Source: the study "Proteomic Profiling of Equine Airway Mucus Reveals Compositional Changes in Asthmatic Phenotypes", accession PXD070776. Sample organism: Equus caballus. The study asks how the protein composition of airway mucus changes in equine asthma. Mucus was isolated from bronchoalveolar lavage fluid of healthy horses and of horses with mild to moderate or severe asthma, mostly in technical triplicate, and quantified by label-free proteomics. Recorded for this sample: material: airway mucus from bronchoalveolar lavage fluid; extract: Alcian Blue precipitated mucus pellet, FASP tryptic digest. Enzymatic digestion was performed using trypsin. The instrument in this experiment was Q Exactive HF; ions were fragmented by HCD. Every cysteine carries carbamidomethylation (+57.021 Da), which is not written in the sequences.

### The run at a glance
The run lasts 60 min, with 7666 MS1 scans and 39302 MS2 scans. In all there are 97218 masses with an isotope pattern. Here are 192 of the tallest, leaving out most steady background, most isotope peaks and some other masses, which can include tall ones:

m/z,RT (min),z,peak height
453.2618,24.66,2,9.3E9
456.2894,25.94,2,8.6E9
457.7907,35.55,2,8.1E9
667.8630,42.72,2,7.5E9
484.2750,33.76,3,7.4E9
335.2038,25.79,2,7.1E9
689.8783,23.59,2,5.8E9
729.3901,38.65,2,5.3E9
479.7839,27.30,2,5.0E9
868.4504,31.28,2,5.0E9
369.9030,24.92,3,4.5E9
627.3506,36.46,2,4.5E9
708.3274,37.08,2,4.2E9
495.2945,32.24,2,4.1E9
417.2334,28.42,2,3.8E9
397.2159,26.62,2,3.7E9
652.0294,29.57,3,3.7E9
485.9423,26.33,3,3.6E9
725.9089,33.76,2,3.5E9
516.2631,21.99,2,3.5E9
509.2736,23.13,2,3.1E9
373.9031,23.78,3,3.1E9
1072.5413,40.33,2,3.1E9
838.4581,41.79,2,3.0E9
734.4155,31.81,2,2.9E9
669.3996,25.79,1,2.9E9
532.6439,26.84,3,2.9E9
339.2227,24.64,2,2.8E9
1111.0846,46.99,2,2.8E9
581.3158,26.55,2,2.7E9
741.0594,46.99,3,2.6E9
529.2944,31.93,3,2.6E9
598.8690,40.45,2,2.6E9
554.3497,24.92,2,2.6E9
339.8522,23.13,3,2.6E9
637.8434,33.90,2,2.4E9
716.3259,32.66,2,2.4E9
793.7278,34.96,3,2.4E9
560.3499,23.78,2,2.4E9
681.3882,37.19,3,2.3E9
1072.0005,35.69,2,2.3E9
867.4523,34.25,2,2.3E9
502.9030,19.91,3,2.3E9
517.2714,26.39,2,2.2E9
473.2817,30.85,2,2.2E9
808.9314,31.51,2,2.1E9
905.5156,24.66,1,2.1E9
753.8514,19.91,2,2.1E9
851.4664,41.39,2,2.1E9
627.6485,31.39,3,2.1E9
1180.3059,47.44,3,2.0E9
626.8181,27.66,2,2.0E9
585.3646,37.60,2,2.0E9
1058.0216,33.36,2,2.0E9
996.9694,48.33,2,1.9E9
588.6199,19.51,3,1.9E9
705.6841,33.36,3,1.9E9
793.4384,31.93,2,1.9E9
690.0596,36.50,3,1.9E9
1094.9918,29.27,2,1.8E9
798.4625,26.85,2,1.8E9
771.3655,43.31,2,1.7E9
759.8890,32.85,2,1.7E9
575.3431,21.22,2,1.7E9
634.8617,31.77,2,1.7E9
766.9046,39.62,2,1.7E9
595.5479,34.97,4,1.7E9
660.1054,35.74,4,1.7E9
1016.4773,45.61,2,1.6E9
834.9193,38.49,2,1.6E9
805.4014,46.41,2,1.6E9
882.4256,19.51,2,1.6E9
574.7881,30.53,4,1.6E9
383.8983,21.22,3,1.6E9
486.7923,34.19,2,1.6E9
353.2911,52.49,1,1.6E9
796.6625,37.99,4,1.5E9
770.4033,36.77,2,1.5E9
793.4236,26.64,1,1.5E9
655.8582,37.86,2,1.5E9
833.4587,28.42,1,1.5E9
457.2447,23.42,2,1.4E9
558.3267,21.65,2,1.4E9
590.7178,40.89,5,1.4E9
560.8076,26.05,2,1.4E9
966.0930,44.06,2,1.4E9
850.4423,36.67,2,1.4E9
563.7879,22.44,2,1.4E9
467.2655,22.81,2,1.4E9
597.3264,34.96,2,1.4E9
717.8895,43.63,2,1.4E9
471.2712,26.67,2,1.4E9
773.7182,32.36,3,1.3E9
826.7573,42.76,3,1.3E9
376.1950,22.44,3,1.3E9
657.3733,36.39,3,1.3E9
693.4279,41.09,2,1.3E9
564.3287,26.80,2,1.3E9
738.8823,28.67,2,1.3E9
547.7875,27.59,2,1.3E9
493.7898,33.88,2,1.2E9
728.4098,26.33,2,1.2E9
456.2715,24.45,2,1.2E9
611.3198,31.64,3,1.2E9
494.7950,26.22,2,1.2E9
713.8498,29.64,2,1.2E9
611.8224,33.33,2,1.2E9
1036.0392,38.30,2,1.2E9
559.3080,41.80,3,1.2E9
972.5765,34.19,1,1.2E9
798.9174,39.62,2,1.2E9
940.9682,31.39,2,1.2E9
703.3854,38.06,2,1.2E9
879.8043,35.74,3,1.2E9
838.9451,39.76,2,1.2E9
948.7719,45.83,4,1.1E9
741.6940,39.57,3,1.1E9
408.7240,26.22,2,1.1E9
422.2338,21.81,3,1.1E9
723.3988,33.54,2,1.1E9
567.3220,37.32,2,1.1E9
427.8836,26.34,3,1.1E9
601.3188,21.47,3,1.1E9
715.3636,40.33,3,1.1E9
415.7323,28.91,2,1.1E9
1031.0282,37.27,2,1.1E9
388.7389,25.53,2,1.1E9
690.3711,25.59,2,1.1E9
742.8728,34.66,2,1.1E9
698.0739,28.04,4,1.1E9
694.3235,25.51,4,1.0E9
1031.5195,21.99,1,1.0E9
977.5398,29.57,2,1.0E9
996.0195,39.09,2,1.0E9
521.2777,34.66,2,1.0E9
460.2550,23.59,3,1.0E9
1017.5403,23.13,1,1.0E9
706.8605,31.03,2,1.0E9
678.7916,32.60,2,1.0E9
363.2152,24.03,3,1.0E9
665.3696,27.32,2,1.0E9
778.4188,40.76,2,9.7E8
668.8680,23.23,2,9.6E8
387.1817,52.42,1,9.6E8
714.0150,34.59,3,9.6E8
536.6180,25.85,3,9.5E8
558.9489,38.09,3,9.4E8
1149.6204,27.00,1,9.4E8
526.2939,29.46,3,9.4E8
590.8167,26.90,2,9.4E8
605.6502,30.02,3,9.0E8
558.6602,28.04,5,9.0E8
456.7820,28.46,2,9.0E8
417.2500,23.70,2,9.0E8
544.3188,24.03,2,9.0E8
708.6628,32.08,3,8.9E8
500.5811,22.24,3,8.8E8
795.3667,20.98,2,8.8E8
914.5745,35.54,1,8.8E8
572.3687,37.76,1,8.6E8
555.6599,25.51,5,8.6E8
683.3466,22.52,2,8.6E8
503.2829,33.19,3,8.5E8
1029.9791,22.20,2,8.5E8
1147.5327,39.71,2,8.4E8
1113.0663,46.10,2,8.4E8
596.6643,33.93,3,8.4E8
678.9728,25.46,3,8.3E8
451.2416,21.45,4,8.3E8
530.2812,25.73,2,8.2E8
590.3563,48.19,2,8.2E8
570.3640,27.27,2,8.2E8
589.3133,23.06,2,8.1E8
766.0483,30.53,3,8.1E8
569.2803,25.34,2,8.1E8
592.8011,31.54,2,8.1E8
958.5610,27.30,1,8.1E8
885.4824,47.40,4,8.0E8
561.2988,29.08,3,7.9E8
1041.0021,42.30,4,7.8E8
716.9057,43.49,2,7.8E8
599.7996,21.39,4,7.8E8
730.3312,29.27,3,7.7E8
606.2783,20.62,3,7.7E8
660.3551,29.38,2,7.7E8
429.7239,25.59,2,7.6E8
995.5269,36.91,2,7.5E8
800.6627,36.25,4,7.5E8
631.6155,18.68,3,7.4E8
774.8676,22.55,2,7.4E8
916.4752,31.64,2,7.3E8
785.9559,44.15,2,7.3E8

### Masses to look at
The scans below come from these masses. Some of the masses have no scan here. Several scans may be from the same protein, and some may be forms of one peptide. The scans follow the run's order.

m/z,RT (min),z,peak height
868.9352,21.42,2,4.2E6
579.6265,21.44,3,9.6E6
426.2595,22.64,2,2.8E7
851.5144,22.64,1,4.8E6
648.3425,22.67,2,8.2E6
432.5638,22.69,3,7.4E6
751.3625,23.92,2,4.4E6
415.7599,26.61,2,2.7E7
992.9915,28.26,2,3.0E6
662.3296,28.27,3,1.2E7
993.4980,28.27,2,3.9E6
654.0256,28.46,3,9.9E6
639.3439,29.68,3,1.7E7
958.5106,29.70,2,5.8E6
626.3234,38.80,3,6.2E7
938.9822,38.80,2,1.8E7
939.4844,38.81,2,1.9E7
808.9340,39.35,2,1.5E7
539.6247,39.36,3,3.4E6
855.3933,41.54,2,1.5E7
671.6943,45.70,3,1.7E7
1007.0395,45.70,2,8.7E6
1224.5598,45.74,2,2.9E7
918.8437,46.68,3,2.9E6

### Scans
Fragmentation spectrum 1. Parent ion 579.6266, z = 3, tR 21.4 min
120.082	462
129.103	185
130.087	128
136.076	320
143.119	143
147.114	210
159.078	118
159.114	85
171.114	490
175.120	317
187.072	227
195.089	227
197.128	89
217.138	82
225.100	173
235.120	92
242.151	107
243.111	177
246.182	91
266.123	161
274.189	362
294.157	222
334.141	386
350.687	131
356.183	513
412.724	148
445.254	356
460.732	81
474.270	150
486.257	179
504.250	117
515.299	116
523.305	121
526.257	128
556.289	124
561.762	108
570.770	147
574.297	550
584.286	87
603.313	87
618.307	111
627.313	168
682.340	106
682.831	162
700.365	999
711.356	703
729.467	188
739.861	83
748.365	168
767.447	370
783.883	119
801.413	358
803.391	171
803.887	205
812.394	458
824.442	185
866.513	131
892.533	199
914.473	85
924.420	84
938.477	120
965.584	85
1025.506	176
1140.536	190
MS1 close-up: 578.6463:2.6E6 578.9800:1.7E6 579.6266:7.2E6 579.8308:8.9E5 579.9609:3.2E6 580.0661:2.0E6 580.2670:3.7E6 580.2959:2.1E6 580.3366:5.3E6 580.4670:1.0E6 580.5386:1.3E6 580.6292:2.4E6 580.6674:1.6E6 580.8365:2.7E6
Assignment: LGANQLDSHTPEAEVR - 0.99
From: Serine protease 8 (PRSS8, F7BC37)
Fragment ions:
* 143.12 = a2
* 171.11 = b2
* 175.12 = y1
* 225.10 = int. SH
* 242.15 = b3
* 243.11 = int. NQ
* 274.19 = y2
* 350.69 = y6++
* 460.73 = y8-H2O++
* 474.27 = y4
* 504.25 = y9-H2O++
* 526.26 = int. PEAEV
* 561.76 = y10-H2O++
* 570.77 = y10++
* 603.31 = y5
* 618.31 = y11-H2O++
* 627.31 = y11++
* 682.34 = y12-H2O++
* 682.83 = y12-NH3++
* 700.37 = y6
* 748.37 = y13++
* 783.88 = y14++
* 801.41 = y7
* 803.39 = y15-H2O++
* 803.89 = y15-NH3++
* 812.39 = y15++
* 938.48 = y8
* 1025.51 = y9
* 1140.54 = y10

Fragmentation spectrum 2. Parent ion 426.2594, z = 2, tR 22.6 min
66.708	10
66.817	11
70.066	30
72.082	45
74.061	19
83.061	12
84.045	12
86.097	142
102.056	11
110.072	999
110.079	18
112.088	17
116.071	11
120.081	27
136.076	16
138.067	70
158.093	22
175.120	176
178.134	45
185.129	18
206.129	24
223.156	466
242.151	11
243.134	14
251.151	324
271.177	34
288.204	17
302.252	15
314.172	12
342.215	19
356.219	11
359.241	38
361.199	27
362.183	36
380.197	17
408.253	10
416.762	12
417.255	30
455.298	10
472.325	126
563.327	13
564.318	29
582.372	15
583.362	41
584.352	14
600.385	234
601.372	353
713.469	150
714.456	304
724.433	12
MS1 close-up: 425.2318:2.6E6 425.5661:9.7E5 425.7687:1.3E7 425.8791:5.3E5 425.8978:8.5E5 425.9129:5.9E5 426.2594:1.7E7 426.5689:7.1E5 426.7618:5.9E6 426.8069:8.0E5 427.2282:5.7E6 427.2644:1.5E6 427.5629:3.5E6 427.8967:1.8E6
Assignment: HLEAILR - 0.98
From: HEAT repeat-containing protein 1 (HEATR1, F6YAK1)
Fragment ions:
* 84.05 = immonium E-H2O
* 86.10 = immonium L/I
* 102.06 = immonium E
* 110.07 = immonium H
* 112.09 = immonium R-NH3
* 158.09 = y1-NH3
* 175.12 = y1
* 185.13 = int. AI
* 223.16 = a2
* 243.13 = int. LE
* 251.15 = b2
* 271.18 = y2-NH3
* 288.20 = y2
* 314.17 = int. LEA
* 362.18 = b3-H2O
* 380.20 = b3
* 417.26 = precursor-H2O++
* 455.30 = y4-NH3
* 472.33 = y4
* 564.32 = b5
* 583.36 = y5-H2O
* 584.35 = y5-NH3
* 601.37 = y5
* 714.46 = y6

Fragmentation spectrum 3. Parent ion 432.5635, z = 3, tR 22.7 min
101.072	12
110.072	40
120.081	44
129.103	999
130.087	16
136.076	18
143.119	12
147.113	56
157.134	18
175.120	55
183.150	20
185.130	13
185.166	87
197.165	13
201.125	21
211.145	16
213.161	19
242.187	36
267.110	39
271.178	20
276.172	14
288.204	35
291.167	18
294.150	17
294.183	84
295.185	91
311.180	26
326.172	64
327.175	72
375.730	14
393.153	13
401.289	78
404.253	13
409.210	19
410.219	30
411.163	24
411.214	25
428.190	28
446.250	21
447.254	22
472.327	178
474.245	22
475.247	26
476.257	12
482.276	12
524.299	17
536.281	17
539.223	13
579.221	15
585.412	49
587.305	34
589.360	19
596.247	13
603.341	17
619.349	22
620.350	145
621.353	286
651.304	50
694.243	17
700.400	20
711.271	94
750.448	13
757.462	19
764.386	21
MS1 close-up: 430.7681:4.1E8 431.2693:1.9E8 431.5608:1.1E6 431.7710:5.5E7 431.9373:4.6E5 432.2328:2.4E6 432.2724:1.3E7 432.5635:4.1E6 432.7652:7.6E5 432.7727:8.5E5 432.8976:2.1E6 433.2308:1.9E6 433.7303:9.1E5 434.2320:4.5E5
Assignment: HEGSQGDIALLR - 0.99
From: Serine protease 8 (PRSS8, F7BC37)
Fragment ions:
* 101.07 = immonium Q
* 110.07 = immonium H
* 175.12 = y1
* 267.11 = b2
* 271.18 = y2-NH3
* 288.20 = y2
* 393.15 = b4-H2O
* 401.29 = y3
* 411.16 = b4
* 472.33 = y4
* 539.22 = b5
* 579.22 = b6-NH3
* 585.41 = y5
* 596.25 = b6
* 694.24 = b7-NH3
* 711.27 = b7
* 757.46 = y7

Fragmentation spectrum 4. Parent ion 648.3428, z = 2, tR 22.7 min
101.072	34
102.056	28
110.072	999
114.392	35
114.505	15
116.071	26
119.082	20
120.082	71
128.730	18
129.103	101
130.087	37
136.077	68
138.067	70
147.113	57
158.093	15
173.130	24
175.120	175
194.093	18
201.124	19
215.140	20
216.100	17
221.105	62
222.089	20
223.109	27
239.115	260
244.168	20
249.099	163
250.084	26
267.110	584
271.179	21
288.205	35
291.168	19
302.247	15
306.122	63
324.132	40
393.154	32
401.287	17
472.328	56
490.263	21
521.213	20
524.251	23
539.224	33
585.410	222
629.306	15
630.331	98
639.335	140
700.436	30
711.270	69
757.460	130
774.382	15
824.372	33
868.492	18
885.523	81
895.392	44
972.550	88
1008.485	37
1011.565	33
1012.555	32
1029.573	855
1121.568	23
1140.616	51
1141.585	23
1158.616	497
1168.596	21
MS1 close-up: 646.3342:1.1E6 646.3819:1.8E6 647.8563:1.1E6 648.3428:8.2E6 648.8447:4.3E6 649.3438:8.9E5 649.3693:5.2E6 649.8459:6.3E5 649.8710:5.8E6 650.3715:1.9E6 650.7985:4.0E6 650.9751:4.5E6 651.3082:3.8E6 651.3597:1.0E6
Same neutral mass as scan 3, in a different charge state and at about the same time. Recurring here: that scan's b5, b7, y1, y2, y3, y4, y5 and y7.
Assignment: HEGSQGDIALLR - 0.99
From: Serine protease 8 (PRSS8, F7BC37)
Fragment ions:
* 101.07 = immonium Q
* 102.06 = immonium E
* 110.07 = immonium H
* 158.09 = y1-NH3
* 175.12 = y1
* 216.10 = int. SQ
* 239.12 = a2
* 249.10 = b2-H2O
* 267.11 = b2
* 271.18 = y2-NH3
* 288.21 = y2
* 306.12 = b3-H2O
* 324.13 = b3
* 393.15 = b4-H2O
* 401.29 = y3
* 472.33 = y4
* 521.21 = b5-H2O
* 539.22 = b5
* 585.41 = y5
* 639.34 = precursor-H2O++
* 700.44 = y6
* 711.27 = b7
* 757.46 = y7
* 868.49 = y8-NH3
* 885.52 = y8
* 895.39 = b9
* 972.55 = y9
* 1008.49 = b10
* 1011.57 = y10-H2O
* 1012.56 = y10-NH3
* 1029.57 = y10
* 1121.57 = b11
* 1140.62 = y11-H2O
* 1141.59 = y11-NH3
* 1158.62 = y11

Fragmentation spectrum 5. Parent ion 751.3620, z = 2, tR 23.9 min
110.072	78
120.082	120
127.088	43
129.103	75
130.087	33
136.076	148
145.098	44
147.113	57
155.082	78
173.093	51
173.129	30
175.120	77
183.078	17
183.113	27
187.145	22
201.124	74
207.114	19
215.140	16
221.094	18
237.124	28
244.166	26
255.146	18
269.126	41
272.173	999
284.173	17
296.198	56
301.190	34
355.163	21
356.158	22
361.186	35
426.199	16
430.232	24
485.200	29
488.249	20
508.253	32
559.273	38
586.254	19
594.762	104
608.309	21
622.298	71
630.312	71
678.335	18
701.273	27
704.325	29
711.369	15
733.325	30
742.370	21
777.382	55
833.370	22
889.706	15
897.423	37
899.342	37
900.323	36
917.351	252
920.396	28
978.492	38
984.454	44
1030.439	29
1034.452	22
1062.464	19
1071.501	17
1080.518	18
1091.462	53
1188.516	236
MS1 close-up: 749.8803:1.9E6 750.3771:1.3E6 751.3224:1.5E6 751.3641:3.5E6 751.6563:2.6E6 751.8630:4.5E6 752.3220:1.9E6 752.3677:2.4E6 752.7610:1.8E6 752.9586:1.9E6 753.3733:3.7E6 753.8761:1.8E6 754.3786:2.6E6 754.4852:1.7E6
Assignment: ISIPGNSETDTDPR - 0.99
From: Adhesion G protein-coupled receptor F5 (ADGRF5, A0A9L0TRV1)
Fragment ions:
* 127.09 = int. PG-CO
* 155.08 = int. PG
* 173.13 = a2
* 175.12 = y1
* 183.11 = b2-H2O
* 201.12 = b2
* 255.15 = y2-NH3
* 269.13 = int. PGN
* 272.17 = y2
* 296.20 = b3-H2O
* 356.16 = int. PGNS
* 485.20 = int. PGNSE
* 488.25 = y4
* 586.25 = y5-NH3
* 594.76 = y11++
* 704.33 = y6
* 833.37 = y7
* 920.40 = y8
* 1034.45 = y9
* 1091.46 = y10
* 1188.52 = y11

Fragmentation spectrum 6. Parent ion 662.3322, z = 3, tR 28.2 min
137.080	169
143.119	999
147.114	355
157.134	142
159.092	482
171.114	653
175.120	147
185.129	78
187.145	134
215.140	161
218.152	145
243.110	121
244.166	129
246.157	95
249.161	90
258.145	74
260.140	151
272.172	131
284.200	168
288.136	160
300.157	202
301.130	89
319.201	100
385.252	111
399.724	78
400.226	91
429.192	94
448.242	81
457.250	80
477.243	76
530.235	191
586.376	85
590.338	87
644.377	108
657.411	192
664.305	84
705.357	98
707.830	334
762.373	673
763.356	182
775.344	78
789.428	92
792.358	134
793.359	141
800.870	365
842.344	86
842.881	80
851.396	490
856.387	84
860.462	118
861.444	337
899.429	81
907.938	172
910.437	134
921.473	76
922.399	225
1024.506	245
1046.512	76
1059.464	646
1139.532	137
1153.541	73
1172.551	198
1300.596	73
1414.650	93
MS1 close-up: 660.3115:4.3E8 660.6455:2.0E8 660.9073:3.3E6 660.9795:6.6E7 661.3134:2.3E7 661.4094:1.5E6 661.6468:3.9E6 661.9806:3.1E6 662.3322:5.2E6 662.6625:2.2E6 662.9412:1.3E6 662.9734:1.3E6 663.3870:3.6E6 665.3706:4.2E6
Assignment: GLLTWNQIHEESEETAK - 0.99
From: Solute carrier family 23 member 2 (LOC100067491, A0A3Q2ICW3)
Fragment ions:
* 143.12 = a2
* 147.11 = y1
* 159.09 = immonium W
* 171.11 = b2
* 187.15 = int. LT-CO
* 215.14 = int. LT
* 218.15 = y2
* 243.11 = int. NQ
* 260.14 = int. TW-CO
* 284.20 = b3
* 288.14 = int. TW
* 301.13 = int. WN
* 319.20 = y3
* 385.25 = b4
* 429.19 = int. WNQ
* 448.24 = y4
* 530.24 = y9++
* 707.83 = y12++
* 775.34 = y7-H2O
* 792.36 = y13-NH3++
* 793.36 = y7
* 800.87 = y13++
* 842.88 = y14-NH3++
* 851.40 = y14++
* 899.43 = y15-NH3++
* 907.94 = y15++
* 922.40 = y8
* 1059.46 = y9
* 1172.55 = y10
* 1300.60 = y11
* 1414.65 = y12

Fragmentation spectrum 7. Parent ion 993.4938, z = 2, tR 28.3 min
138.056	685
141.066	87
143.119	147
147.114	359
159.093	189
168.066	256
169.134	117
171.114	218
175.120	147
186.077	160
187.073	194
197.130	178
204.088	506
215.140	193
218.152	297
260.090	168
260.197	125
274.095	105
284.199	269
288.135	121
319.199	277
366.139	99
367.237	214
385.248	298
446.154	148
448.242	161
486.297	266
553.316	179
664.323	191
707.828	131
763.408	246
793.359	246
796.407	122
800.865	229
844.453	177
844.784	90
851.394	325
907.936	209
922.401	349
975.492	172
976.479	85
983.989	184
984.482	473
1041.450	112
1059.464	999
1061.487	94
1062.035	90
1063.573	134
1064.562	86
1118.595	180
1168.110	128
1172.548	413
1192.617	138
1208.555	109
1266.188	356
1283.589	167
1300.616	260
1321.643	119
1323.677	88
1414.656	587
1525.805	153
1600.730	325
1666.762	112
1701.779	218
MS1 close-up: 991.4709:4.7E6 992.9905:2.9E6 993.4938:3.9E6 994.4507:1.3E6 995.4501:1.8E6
Assignment: GLLTWNQIHEESEETAK picked at isotope +1 - 0.99
From: Solute carrier family 23 member 2 (LOC100067491, A0A3Q2ICW3)
Fragment ions:
* 143.12 = a2
* 147.11 = y1
* 159.09 = immonium W
* 171.11 = b2
* 197.13 = int. LT-H2O
* 215.14 = int. LT
* 218.15 = y2
* 284.20 = b3
* 288.14 = int. TW
* 319.20 = y3
* 367.24 = b4-H2O
* 385.25 = b4
* 448.24 = y4
* 553.32 = b5-H2O
* 664.32 = y6
* 707.83 = y12++
* 793.36 = y7
* 796.41 = b7-NH3
* 800.87 = y13++
* 851.39 = y14++
* 907.94 = y15++
* 922.40 = y8
* 983.99 = precursor-H2O++
* 984.48 = precursor-NH3++
* 1041.45 = y9-H2O
* 1059.46 = y9
* 1063.57 = b9
* 1172.55 = y10
* 1192.62 = b10
* 1283.59 = y11-NH3
* 1300.62 = y11
* 1321.64 = b11
* 1414.66 = y12
* 1600.73 = y13
* 1666.76 = b14
* 1701.78 = y14

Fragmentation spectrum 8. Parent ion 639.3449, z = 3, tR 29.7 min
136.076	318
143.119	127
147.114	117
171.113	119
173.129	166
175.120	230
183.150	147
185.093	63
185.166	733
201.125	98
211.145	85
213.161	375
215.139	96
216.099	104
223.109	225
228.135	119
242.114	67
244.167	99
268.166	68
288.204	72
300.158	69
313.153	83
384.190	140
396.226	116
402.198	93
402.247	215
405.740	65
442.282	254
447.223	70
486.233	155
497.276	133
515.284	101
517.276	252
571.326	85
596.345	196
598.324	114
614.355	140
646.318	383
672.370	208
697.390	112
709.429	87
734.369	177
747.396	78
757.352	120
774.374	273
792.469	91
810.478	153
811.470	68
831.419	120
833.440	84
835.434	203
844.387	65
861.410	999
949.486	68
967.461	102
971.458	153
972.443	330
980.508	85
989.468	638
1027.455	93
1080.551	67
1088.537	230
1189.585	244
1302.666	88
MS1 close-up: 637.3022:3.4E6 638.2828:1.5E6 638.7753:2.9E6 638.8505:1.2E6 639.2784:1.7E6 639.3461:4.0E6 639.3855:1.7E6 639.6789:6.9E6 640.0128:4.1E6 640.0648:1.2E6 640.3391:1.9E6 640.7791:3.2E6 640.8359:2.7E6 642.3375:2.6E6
Assignment: VLTGTAALTVQSQEDNLR - 0.99
From: Leukotriene A(4) hydrolase (LTA4H, A0A9L0S6L5)
Fragment ions:
* 173.13 = int. TV-CO
* 175.12 = y1
* 185.17 = a2
* 201.13 = int. TV
* 213.16 = b2
* 215.14 = int. LT
* 216.10 = int. QS
* 228.14 = int. VQ
* 288.20 = y2
* 402.25 = y3
* 486.23 = y8-H2O++
* 517.28 = y4
* 596.35 = b7-H2O
* 614.36 = b7
* 646.32 = y5
* 709.43 = b8-H2O
* 757.35 = y6-NH3
* 774.37 = y6
* 810.48 = b9-H2O
* 844.39 = y7-NH3
* 861.41 = y7
* 971.46 = y8-H2O
* 972.44 = y8-NH3
* 989.47 = y8
* 1088.54 = y9
* 1189.59 = y10
* 1302.67 = y11

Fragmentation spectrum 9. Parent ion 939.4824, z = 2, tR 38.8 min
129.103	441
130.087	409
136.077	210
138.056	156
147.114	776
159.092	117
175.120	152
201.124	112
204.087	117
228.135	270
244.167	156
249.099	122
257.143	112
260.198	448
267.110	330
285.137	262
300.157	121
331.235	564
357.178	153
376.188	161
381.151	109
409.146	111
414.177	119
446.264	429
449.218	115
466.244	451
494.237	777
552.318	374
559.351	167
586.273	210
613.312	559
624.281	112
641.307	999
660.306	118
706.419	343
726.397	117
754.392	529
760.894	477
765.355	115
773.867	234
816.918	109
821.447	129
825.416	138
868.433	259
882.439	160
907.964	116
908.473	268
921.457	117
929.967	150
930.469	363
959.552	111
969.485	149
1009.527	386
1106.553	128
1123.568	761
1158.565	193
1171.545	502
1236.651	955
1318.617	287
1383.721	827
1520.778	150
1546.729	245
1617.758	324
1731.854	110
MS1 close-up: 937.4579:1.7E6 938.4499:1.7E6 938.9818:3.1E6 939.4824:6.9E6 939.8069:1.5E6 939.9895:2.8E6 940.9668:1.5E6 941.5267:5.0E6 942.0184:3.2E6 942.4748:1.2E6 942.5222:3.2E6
Assignment: LNEHFLNTSDFLDAIK picked at isotope +1 - 0.99
From: Isocitrate dehydrogenase [NADP] (IDH2, A0A5F5PUT8)
Fragment ions:
* 129.10 = y1-H2O
* 130.09 = y1-NH3
* 147.11 = y1
* 228.14 = b2
* 249.10 = int. EH-H2O
* 257.14 = int. HF-CO
* 260.20 = y2
* 267.11 = int. EH
* 285.14 = int. HF
* 300.16 = int. LDA
* 331.24 = y3
* 357.18 = b3
* 376.19 = int. DFL
* 381.15 = int. NEH
* 414.18 = int. EHF
* 446.26 = y4
* 466.24 = a4
* 494.24 = b4
* 559.35 = y5
* 586.27 = b10++
* 613.31 = a5
* 624.28 = b5-NH3
* 641.31 = b5
* 706.42 = y6
* 726.40 = a6
* 754.39 = b6
* 760.89 = y13++
* 765.36 = b13-NH3++
* 773.87 = b13++
* 821.45 = y7
* 825.42 = y14++
* 868.43 = b7
* 882.44 = y15++
* 908.47 = y8
* 929.97 = precursor-H2O++
* 930.47 = precursor-NH3++
* 969.49 = b8
* 1009.53 = y9
* 1106.55 = y10-NH3
* 1123.57 = y10
* 1171.55 = b10
* 1236.65 = y11
* 1318.62 = b11
* 1383.72 = y12
* 1520.78 = y13
* 1546.73 = b13
* 1617.76 = b14

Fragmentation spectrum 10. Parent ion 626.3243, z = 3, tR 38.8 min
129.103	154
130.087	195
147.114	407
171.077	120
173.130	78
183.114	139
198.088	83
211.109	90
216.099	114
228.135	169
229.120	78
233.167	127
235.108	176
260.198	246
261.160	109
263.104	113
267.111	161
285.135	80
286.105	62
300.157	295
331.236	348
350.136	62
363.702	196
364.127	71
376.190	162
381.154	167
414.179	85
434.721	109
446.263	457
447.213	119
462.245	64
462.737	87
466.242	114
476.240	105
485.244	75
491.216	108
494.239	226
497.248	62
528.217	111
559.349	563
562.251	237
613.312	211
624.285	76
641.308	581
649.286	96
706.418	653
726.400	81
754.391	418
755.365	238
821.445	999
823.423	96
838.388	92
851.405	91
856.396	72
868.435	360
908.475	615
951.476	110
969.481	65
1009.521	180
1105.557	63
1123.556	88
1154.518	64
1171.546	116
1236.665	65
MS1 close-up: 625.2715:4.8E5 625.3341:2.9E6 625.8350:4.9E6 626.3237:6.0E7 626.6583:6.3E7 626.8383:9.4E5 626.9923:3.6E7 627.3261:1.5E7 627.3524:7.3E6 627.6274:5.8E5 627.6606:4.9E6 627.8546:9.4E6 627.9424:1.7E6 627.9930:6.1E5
Assignment: LNEHFLNTSDFLDAIK - 0.99
From: Isocitrate dehydrogenase [NADP] (IDH2, A0A5F5PUT8)
Fragment ions:
* 129.10 = y1-H2O
* 130.09 = y1-NH3
* 147.11 = y1
* 198.09 = int. NT-H2O
* 211.11 = b2-NH3
* 216.10 = int. NT
* 228.14 = b2
* 229.12 = int. LD
* 233.17 = int. FL-CO
* 235.11 = int. DF-CO
* 260.20 = y2
* 261.16 = int. FL
* 263.10 = int. DF
* 267.11 = int. EH
* 285.14 = int. HF
* 300.16 = int. LDA
* 331.24 = y3
* 350.14 = int. SDF
* 376.19 = int. DFL
* 381.15 = int. NEH
* 414.18 = int. EHF
* 434.72 = b7++
* 446.26 = y4
* 466.24 = a4
* 476.24 = b8-H2O++
* 485.24 = b8++
* 491.22 = int. DFLD
* 494.24 = b4
* 559.35 = y5
* 613.31 = a5
* 624.29 = b5-NH3
* 641.31 = b5
* 706.42 = y6
* 726.40 = a6
* 754.39 = b6
* 821.45 = y7
* 851.41 = b7-NH3
* 868.44 = b7
* 908.48 = y8
* 951.48 = b8-H2O
* 969.48 = b8
* 1009.52 = y9
* 1105.56 = y10-H2O
* 1154.52 = b10-NH3
* 1171.55 = b10

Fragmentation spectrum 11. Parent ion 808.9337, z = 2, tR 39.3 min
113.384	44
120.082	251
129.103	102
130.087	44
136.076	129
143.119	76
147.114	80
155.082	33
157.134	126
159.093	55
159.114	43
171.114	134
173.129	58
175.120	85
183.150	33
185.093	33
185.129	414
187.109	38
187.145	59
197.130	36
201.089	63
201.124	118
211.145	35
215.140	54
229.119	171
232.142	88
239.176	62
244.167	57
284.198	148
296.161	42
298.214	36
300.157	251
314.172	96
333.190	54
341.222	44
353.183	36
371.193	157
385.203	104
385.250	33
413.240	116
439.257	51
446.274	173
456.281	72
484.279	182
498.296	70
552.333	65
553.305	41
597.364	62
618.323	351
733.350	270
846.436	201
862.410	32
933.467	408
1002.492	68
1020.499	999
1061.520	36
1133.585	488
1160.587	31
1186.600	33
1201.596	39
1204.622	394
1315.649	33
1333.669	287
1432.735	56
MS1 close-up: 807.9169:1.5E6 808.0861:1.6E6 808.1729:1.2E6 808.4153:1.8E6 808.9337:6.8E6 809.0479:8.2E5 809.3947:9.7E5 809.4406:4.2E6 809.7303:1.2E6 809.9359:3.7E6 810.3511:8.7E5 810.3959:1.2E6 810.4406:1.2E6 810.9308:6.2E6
Assignment: LAVEALSSLDGDLTGR - 0.99
From: Creatine kinase B-type (CKB, A0A9L0S9S1)
Fragment ions:
* 143.12 = int. AV-CO
* 157.13 = a2
* 171.11 = int. AV
* 173.13 = int. LS-CO
* 175.12 = y1
* 185.13 = b2
* 187.15 = int. LT-CO
* 197.13 = int. LT-H2O
* 201.09 = int. EA
* 201.12 = int. LS
* 215.14 = int. LT
* 229.12 = int. VE
* 232.14 = y2
* 284.20 = b3
* 296.16 = int. EAL-H2O
* 300.16 = int. AVE
* 314.17 = int. EAL
* 333.19 = y3
* 371.19 = int. AVEA
* 413.24 = b4
* 446.27 = y4
* 456.28 = a5
* 484.28 = b5
* 597.36 = b6
* 618.32 = y6
* 733.35 = y7
* 846.44 = y8
* 933.47 = y9
* 1002.49 = y10-H2O
* 1020.50 = y10
* 1133.59 = y11
* 1204.62 = y12
* 1315.65 = y13-H2O
* 1333.67 = y13
* 1432.74 = y14

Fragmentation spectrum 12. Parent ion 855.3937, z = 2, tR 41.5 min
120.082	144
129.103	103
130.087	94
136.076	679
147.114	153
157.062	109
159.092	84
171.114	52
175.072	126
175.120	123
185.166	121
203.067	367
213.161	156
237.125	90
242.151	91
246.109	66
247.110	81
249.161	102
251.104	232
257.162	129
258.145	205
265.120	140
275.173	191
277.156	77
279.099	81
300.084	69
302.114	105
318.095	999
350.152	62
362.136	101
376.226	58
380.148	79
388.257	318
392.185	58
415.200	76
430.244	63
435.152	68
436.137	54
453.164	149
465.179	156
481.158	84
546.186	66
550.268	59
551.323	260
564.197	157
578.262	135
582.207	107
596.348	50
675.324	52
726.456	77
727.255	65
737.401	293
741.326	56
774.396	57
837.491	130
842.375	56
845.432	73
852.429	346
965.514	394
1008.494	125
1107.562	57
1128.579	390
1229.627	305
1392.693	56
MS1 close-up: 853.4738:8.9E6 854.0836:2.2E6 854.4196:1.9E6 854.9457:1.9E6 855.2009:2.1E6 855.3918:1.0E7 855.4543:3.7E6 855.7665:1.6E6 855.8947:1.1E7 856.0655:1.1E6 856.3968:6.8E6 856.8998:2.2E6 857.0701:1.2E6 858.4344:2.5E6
Assignment: SDDYTYLDWYLQK - 0.99
From: Ig-like domain-containing protein (A0A3Q2GTT0)
Fragment ions:
* 129.10 = y1-H2O
* 130.09 = y1-NH3
* 136.08 = immonium Y
* 147.11 = y1
* 159.09 = immonium W
* 175.07 = a2
* 203.07 = b2
* 237.13 = int. YT-CO
* 242.15 = int. LQ
* 247.11 = int. YT-H2O
* 249.16 = int. YL-CO
* 251.10 = int. DY-CO
* 257.16 = y2-H2O
* 258.15 = y2-NH3
* 265.12 = int. YT
* 275.17 = y2
* 277.16 = int. YL
* 279.10 = int. DY
* 300.08 = b3-H2O
* 302.11 = int. DW
* 318.10 = b3
* 350.15 = int. WY
* 362.14 = int. DYT-H2O
* 380.15 = int. DYT
* 388.26 = y3
* 392.19 = int. YLD
* 415.20 = int. LDW
* 453.16 = a4
* 465.18 = int. DWY
* 481.16 = b4
* 551.32 = y4
* 564.20 = b5-H2O
* 578.26 = int. YLDW
* 582.21 = b5
* 727.26 = b6-H2O
* 737.40 = y5
* 852.43 = y6
* 965.51 = y7
* 1128.58 = y8
* 1229.63 = y9
* 1392.69 = y10

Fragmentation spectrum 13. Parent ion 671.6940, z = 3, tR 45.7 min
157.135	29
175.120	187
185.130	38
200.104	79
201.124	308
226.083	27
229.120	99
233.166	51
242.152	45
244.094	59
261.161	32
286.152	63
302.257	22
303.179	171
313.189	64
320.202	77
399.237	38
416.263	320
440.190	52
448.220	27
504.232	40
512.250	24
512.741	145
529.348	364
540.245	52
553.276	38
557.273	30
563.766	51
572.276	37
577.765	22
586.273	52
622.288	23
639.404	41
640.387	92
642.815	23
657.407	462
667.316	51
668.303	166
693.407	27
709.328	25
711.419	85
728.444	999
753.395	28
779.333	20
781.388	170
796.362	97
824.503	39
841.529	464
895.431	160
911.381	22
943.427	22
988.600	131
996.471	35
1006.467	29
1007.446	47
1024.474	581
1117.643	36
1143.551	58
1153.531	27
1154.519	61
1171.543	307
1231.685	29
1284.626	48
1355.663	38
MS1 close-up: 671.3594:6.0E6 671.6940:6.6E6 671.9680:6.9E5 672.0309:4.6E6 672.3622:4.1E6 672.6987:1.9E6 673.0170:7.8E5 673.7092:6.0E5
Assignment: DLSSHQLNEFLAQLLQR picked at isotope +1 - 0.99
From: Leukotriene A(4) hydrolase (LTA4H, A0A9L0S6L5)
Fragment ions:
* 157.14 = int. LA-CO
* 175.12 = y1
* 185.13 = int. LA
* 200.10 = int. AQ
* 201.12 = a2
* 226.08 = int. NE-H2O
* 229.12 = b2
* 233.17 = int. FL-CO
* 242.15 = int. QL
* 244.09 = int. NE
* 261.16 = int. FL
* 286.15 = y2-NH3
* 303.18 = y2
* 313.19 = int. LAQ
* 399.24 = y3-NH3
* 416.26 = y3
* 440.19 = int. SSHQ
* 448.22 = b8++
* 504.23 = b9-NH3++
* 512.25 = a5
* 512.74 = b9++
* 529.35 = y4
* 540.25 = b5
* 577.77 = b10-NH3++
* 586.27 = b10++
* 640.39 = y5-NH3
* 642.82 = b11++
* 657.41 = y5
* 668.30 = b6
* 711.42 = y6-NH3
* 728.44 = y6
* 753.40 = a7
* 781.39 = b7
* 824.50 = y7-NH3
* 841.53 = y7
* 895.43 = b8
* 988.60 = y8
* 1006.47 = b9-H2O
* 1007.45 = b9-NH3
* 1024.47 = b9
* 1117.64 = y9
* 1143.55 = a10
* 1153.53 = b10-H2O
* 1154.52 = b10-NH3
* 1171.54 = b10
* 1231.69 = y10
* 1284.63 = b11
* 1355.66 = b12

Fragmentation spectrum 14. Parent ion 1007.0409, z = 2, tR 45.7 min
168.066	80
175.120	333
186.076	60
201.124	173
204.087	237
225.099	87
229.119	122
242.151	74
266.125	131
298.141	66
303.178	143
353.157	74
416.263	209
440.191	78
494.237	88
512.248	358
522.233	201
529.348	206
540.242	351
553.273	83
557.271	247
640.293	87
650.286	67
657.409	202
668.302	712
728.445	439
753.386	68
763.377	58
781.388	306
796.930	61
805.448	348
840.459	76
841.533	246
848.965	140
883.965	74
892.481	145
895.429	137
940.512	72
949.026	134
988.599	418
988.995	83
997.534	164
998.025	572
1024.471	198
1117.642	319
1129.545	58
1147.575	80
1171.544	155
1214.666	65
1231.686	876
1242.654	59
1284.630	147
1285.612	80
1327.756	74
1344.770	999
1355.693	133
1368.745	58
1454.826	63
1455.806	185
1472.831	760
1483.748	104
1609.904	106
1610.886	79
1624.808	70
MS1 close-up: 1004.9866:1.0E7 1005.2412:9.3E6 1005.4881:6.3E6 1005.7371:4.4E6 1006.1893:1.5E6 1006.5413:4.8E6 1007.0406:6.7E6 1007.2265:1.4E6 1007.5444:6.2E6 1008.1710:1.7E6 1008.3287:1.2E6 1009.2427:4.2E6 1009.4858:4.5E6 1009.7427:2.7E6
Assignment: DLSSHQLNEFLAQLLQR picked at isotope +1 - 0.99
From: Leukotriene A(4) hydrolase (LTA4H, A0A9L0S6L5)
Fragment ions:
* 175.12 = y1
* 201.12 = a2
* 225.10 = int. SH
* 229.12 = b2
* 242.15 = int. QL
* 266.13 = int. HQ
* 298.14 = b3-H2O
* 303.18 = y2
* 353.16 = int. SHQ
* 416.26 = y3
* 440.19 = int. SSHQ
* 512.25 = a5
* 522.23 = b5-H2O
* 529.35 = y4
* 540.24 = b5
* 650.29 = b6-H2O
* 657.41 = y5
* 668.30 = b6
* 728.45 = y6
* 763.38 = b7-H2O
* 781.39 = b7
* 796.93 = y13-NH3++
* 805.45 = y13++
* 840.46 = y14-NH3++
* 841.53 = y7
* 848.97 = y14++
* 883.97 = y15-NH3++
* 892.48 = y15++
* 895.43 = b8
* 940.51 = y16-NH3++
* 949.03 = y16++
* 988.60 = y8
* 997.53 = precursor-H2O++
* 998.03 = precursor-NH3++
* 1024.47 = b9
* 1117.64 = y9
* 1171.54 = b10
* 1214.67 = y10-NH3
* 1231.69 = y10
* 1284.63 = b11
* 1344.77 = y11
* 1454.83 = y12-H2O
* 1455.81 = y12-NH3
* 1472.83 = y12

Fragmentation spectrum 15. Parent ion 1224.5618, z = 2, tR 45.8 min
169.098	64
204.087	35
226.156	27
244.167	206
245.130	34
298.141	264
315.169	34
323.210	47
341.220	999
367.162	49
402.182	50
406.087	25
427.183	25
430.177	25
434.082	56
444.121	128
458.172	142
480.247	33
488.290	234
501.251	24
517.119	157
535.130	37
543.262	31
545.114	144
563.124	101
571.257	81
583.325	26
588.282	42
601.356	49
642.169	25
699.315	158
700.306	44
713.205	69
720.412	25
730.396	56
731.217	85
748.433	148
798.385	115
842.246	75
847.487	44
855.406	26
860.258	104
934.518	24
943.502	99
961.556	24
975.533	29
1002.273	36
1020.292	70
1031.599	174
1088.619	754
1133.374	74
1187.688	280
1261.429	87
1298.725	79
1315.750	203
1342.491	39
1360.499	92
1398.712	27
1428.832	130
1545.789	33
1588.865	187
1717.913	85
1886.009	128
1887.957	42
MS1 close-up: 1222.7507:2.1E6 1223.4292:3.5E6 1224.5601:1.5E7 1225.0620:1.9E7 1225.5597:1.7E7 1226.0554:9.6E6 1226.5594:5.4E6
Assignment: unidentified

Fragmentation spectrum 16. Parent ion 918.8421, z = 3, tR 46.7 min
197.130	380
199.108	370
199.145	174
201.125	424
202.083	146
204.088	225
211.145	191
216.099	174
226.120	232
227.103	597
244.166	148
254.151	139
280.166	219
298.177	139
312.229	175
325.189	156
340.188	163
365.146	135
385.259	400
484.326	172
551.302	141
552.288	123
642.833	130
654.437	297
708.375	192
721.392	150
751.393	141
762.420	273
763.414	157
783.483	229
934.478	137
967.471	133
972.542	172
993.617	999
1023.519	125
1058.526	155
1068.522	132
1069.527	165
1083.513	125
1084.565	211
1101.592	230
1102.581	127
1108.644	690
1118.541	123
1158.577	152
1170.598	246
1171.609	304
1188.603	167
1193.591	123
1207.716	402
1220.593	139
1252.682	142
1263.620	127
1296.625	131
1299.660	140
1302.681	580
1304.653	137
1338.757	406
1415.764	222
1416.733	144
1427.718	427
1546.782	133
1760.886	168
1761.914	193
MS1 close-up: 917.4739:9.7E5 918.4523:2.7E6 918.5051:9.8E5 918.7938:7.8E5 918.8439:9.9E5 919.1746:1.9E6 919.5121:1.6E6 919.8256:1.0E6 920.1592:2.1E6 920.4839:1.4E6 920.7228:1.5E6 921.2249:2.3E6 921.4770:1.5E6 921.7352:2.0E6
Assignment: DVTVHPLPLESNIMVDPLEAVVPLR picked at isotope +1 - 0.99
From: Adhesion G protein-coupled receptor F5 (ADGRF5, A0A9L0TRV1)
Fragment ions:
* 197.13 = int. VP
* 199.15 = int. VV
* 201.13 = int. VT
* 202.08 = int. SN
* 211.15 = int. PL
* 340.19 = int. PLE
* 385.26 = y3
* 484.33 = y4
* 551.30 = b10++
* 552.29 = b5
* 642.83 = b12-H2O++
* 654.44 = y6
* 708.38 = b13++
* 762.42 = b7
* 783.48 = y7
* 972.54 = b9
* 993.62 = y9
* 1101.59 = b10
* 1108.64 = y10
* 1170.60 = b11-H2O
* 1171.61 = b11-H2O iso1
* 1207.72 = y11
* 1302.68 = b12
* 1338.76 = y12
* 1415.76 = b13
* 1546.78 = b14
* 1760.89 = b16

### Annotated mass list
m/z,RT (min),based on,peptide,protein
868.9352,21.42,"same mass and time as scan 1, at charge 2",LGANQLDSHTPEAEVR,PRSS8
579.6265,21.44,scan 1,LGANQLDSHTPEAEVR,PRSS8
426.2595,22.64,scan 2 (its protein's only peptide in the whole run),HLEAILR,HEATR1 (rests on one peptide)
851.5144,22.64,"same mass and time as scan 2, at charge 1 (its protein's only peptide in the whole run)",HLEAILR,HEATR1 (rests on one peptide)
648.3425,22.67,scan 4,HEGSQGDIALLR,PRSS8
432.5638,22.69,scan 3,HEGSQGDIALLR,PRSS8
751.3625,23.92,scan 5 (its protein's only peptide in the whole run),ISIPGNSETDTDPR,ADGRF5 (rests on one peptide)
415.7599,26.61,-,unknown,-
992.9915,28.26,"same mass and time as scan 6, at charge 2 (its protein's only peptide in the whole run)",GLLTWNQIHEESEETAK,Solute carrier family 23 member 2 (A0A3Q2ICW3) (rests on one peptide)
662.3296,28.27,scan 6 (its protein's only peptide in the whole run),GLLTWNQIHEESEETAK,Solute carrier family 23 member 2 (A0A3Q2ICW3) (rests on one peptide)
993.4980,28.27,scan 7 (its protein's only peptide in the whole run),GLLTWNQIHEESEETAK picked at isotope +1,Solute carrier family 23 member 2 (A0A3Q2ICW3) (rests on one peptide)
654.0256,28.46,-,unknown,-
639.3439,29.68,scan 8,VLTGTAALTVQSQEDNLR,LTA4H
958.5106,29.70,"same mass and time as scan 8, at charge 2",VLTGTAALTVQSQEDNLR,LTA4H
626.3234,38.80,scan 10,LNEHFLNTSDFLDAIK,IDH2
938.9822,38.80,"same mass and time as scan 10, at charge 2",LNEHFLNTSDFLDAIK,IDH2
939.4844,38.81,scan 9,LNEHFLNTSDFLDAIK picked at isotope +1,IDH2
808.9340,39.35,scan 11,LAVEALSSLDGDLTGR,CKB
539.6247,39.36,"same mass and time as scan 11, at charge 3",LAVEALSSLDGDLTGR,CKB
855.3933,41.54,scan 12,SDDYTYLDWYLQK,Ig-like domain-containing protein (A0A3Q2GTT0)
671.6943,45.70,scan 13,DLSSHQLNEFLAQLLQR picked at isotope +1,LTA4H
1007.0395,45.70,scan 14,DLSSHQLNEFLAQLLQR picked at isotope +1,LTA4H
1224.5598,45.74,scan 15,unknown,-
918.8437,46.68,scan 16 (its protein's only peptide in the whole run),DVTVHPLPLESNIMVDPLEAVVPLR picked at isotope +1,ADGRF5 (rests on one peptide)

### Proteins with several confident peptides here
- Scans 1, 3 and 4: 2 peptides of Serine protease 8 (PRSS8, F7BC37). These scans cover residues 115-130 and 143-154 of its 353 residues.
- Scans 5 and 16: 2 peptides of Adhesion G protein-coupled receptor F5 (ADGRF5, A0A9L0TRV1). These scans cover residues 410-423 and 650-674 of its 1437 residues.
- Scans 8, 13 and 14: 2 peptides of Leukotriene A(4) hydrolase (LTA4H, A0A9L0S6L5). These scans cover residues 156-173 and 616-632 of its 733 residues.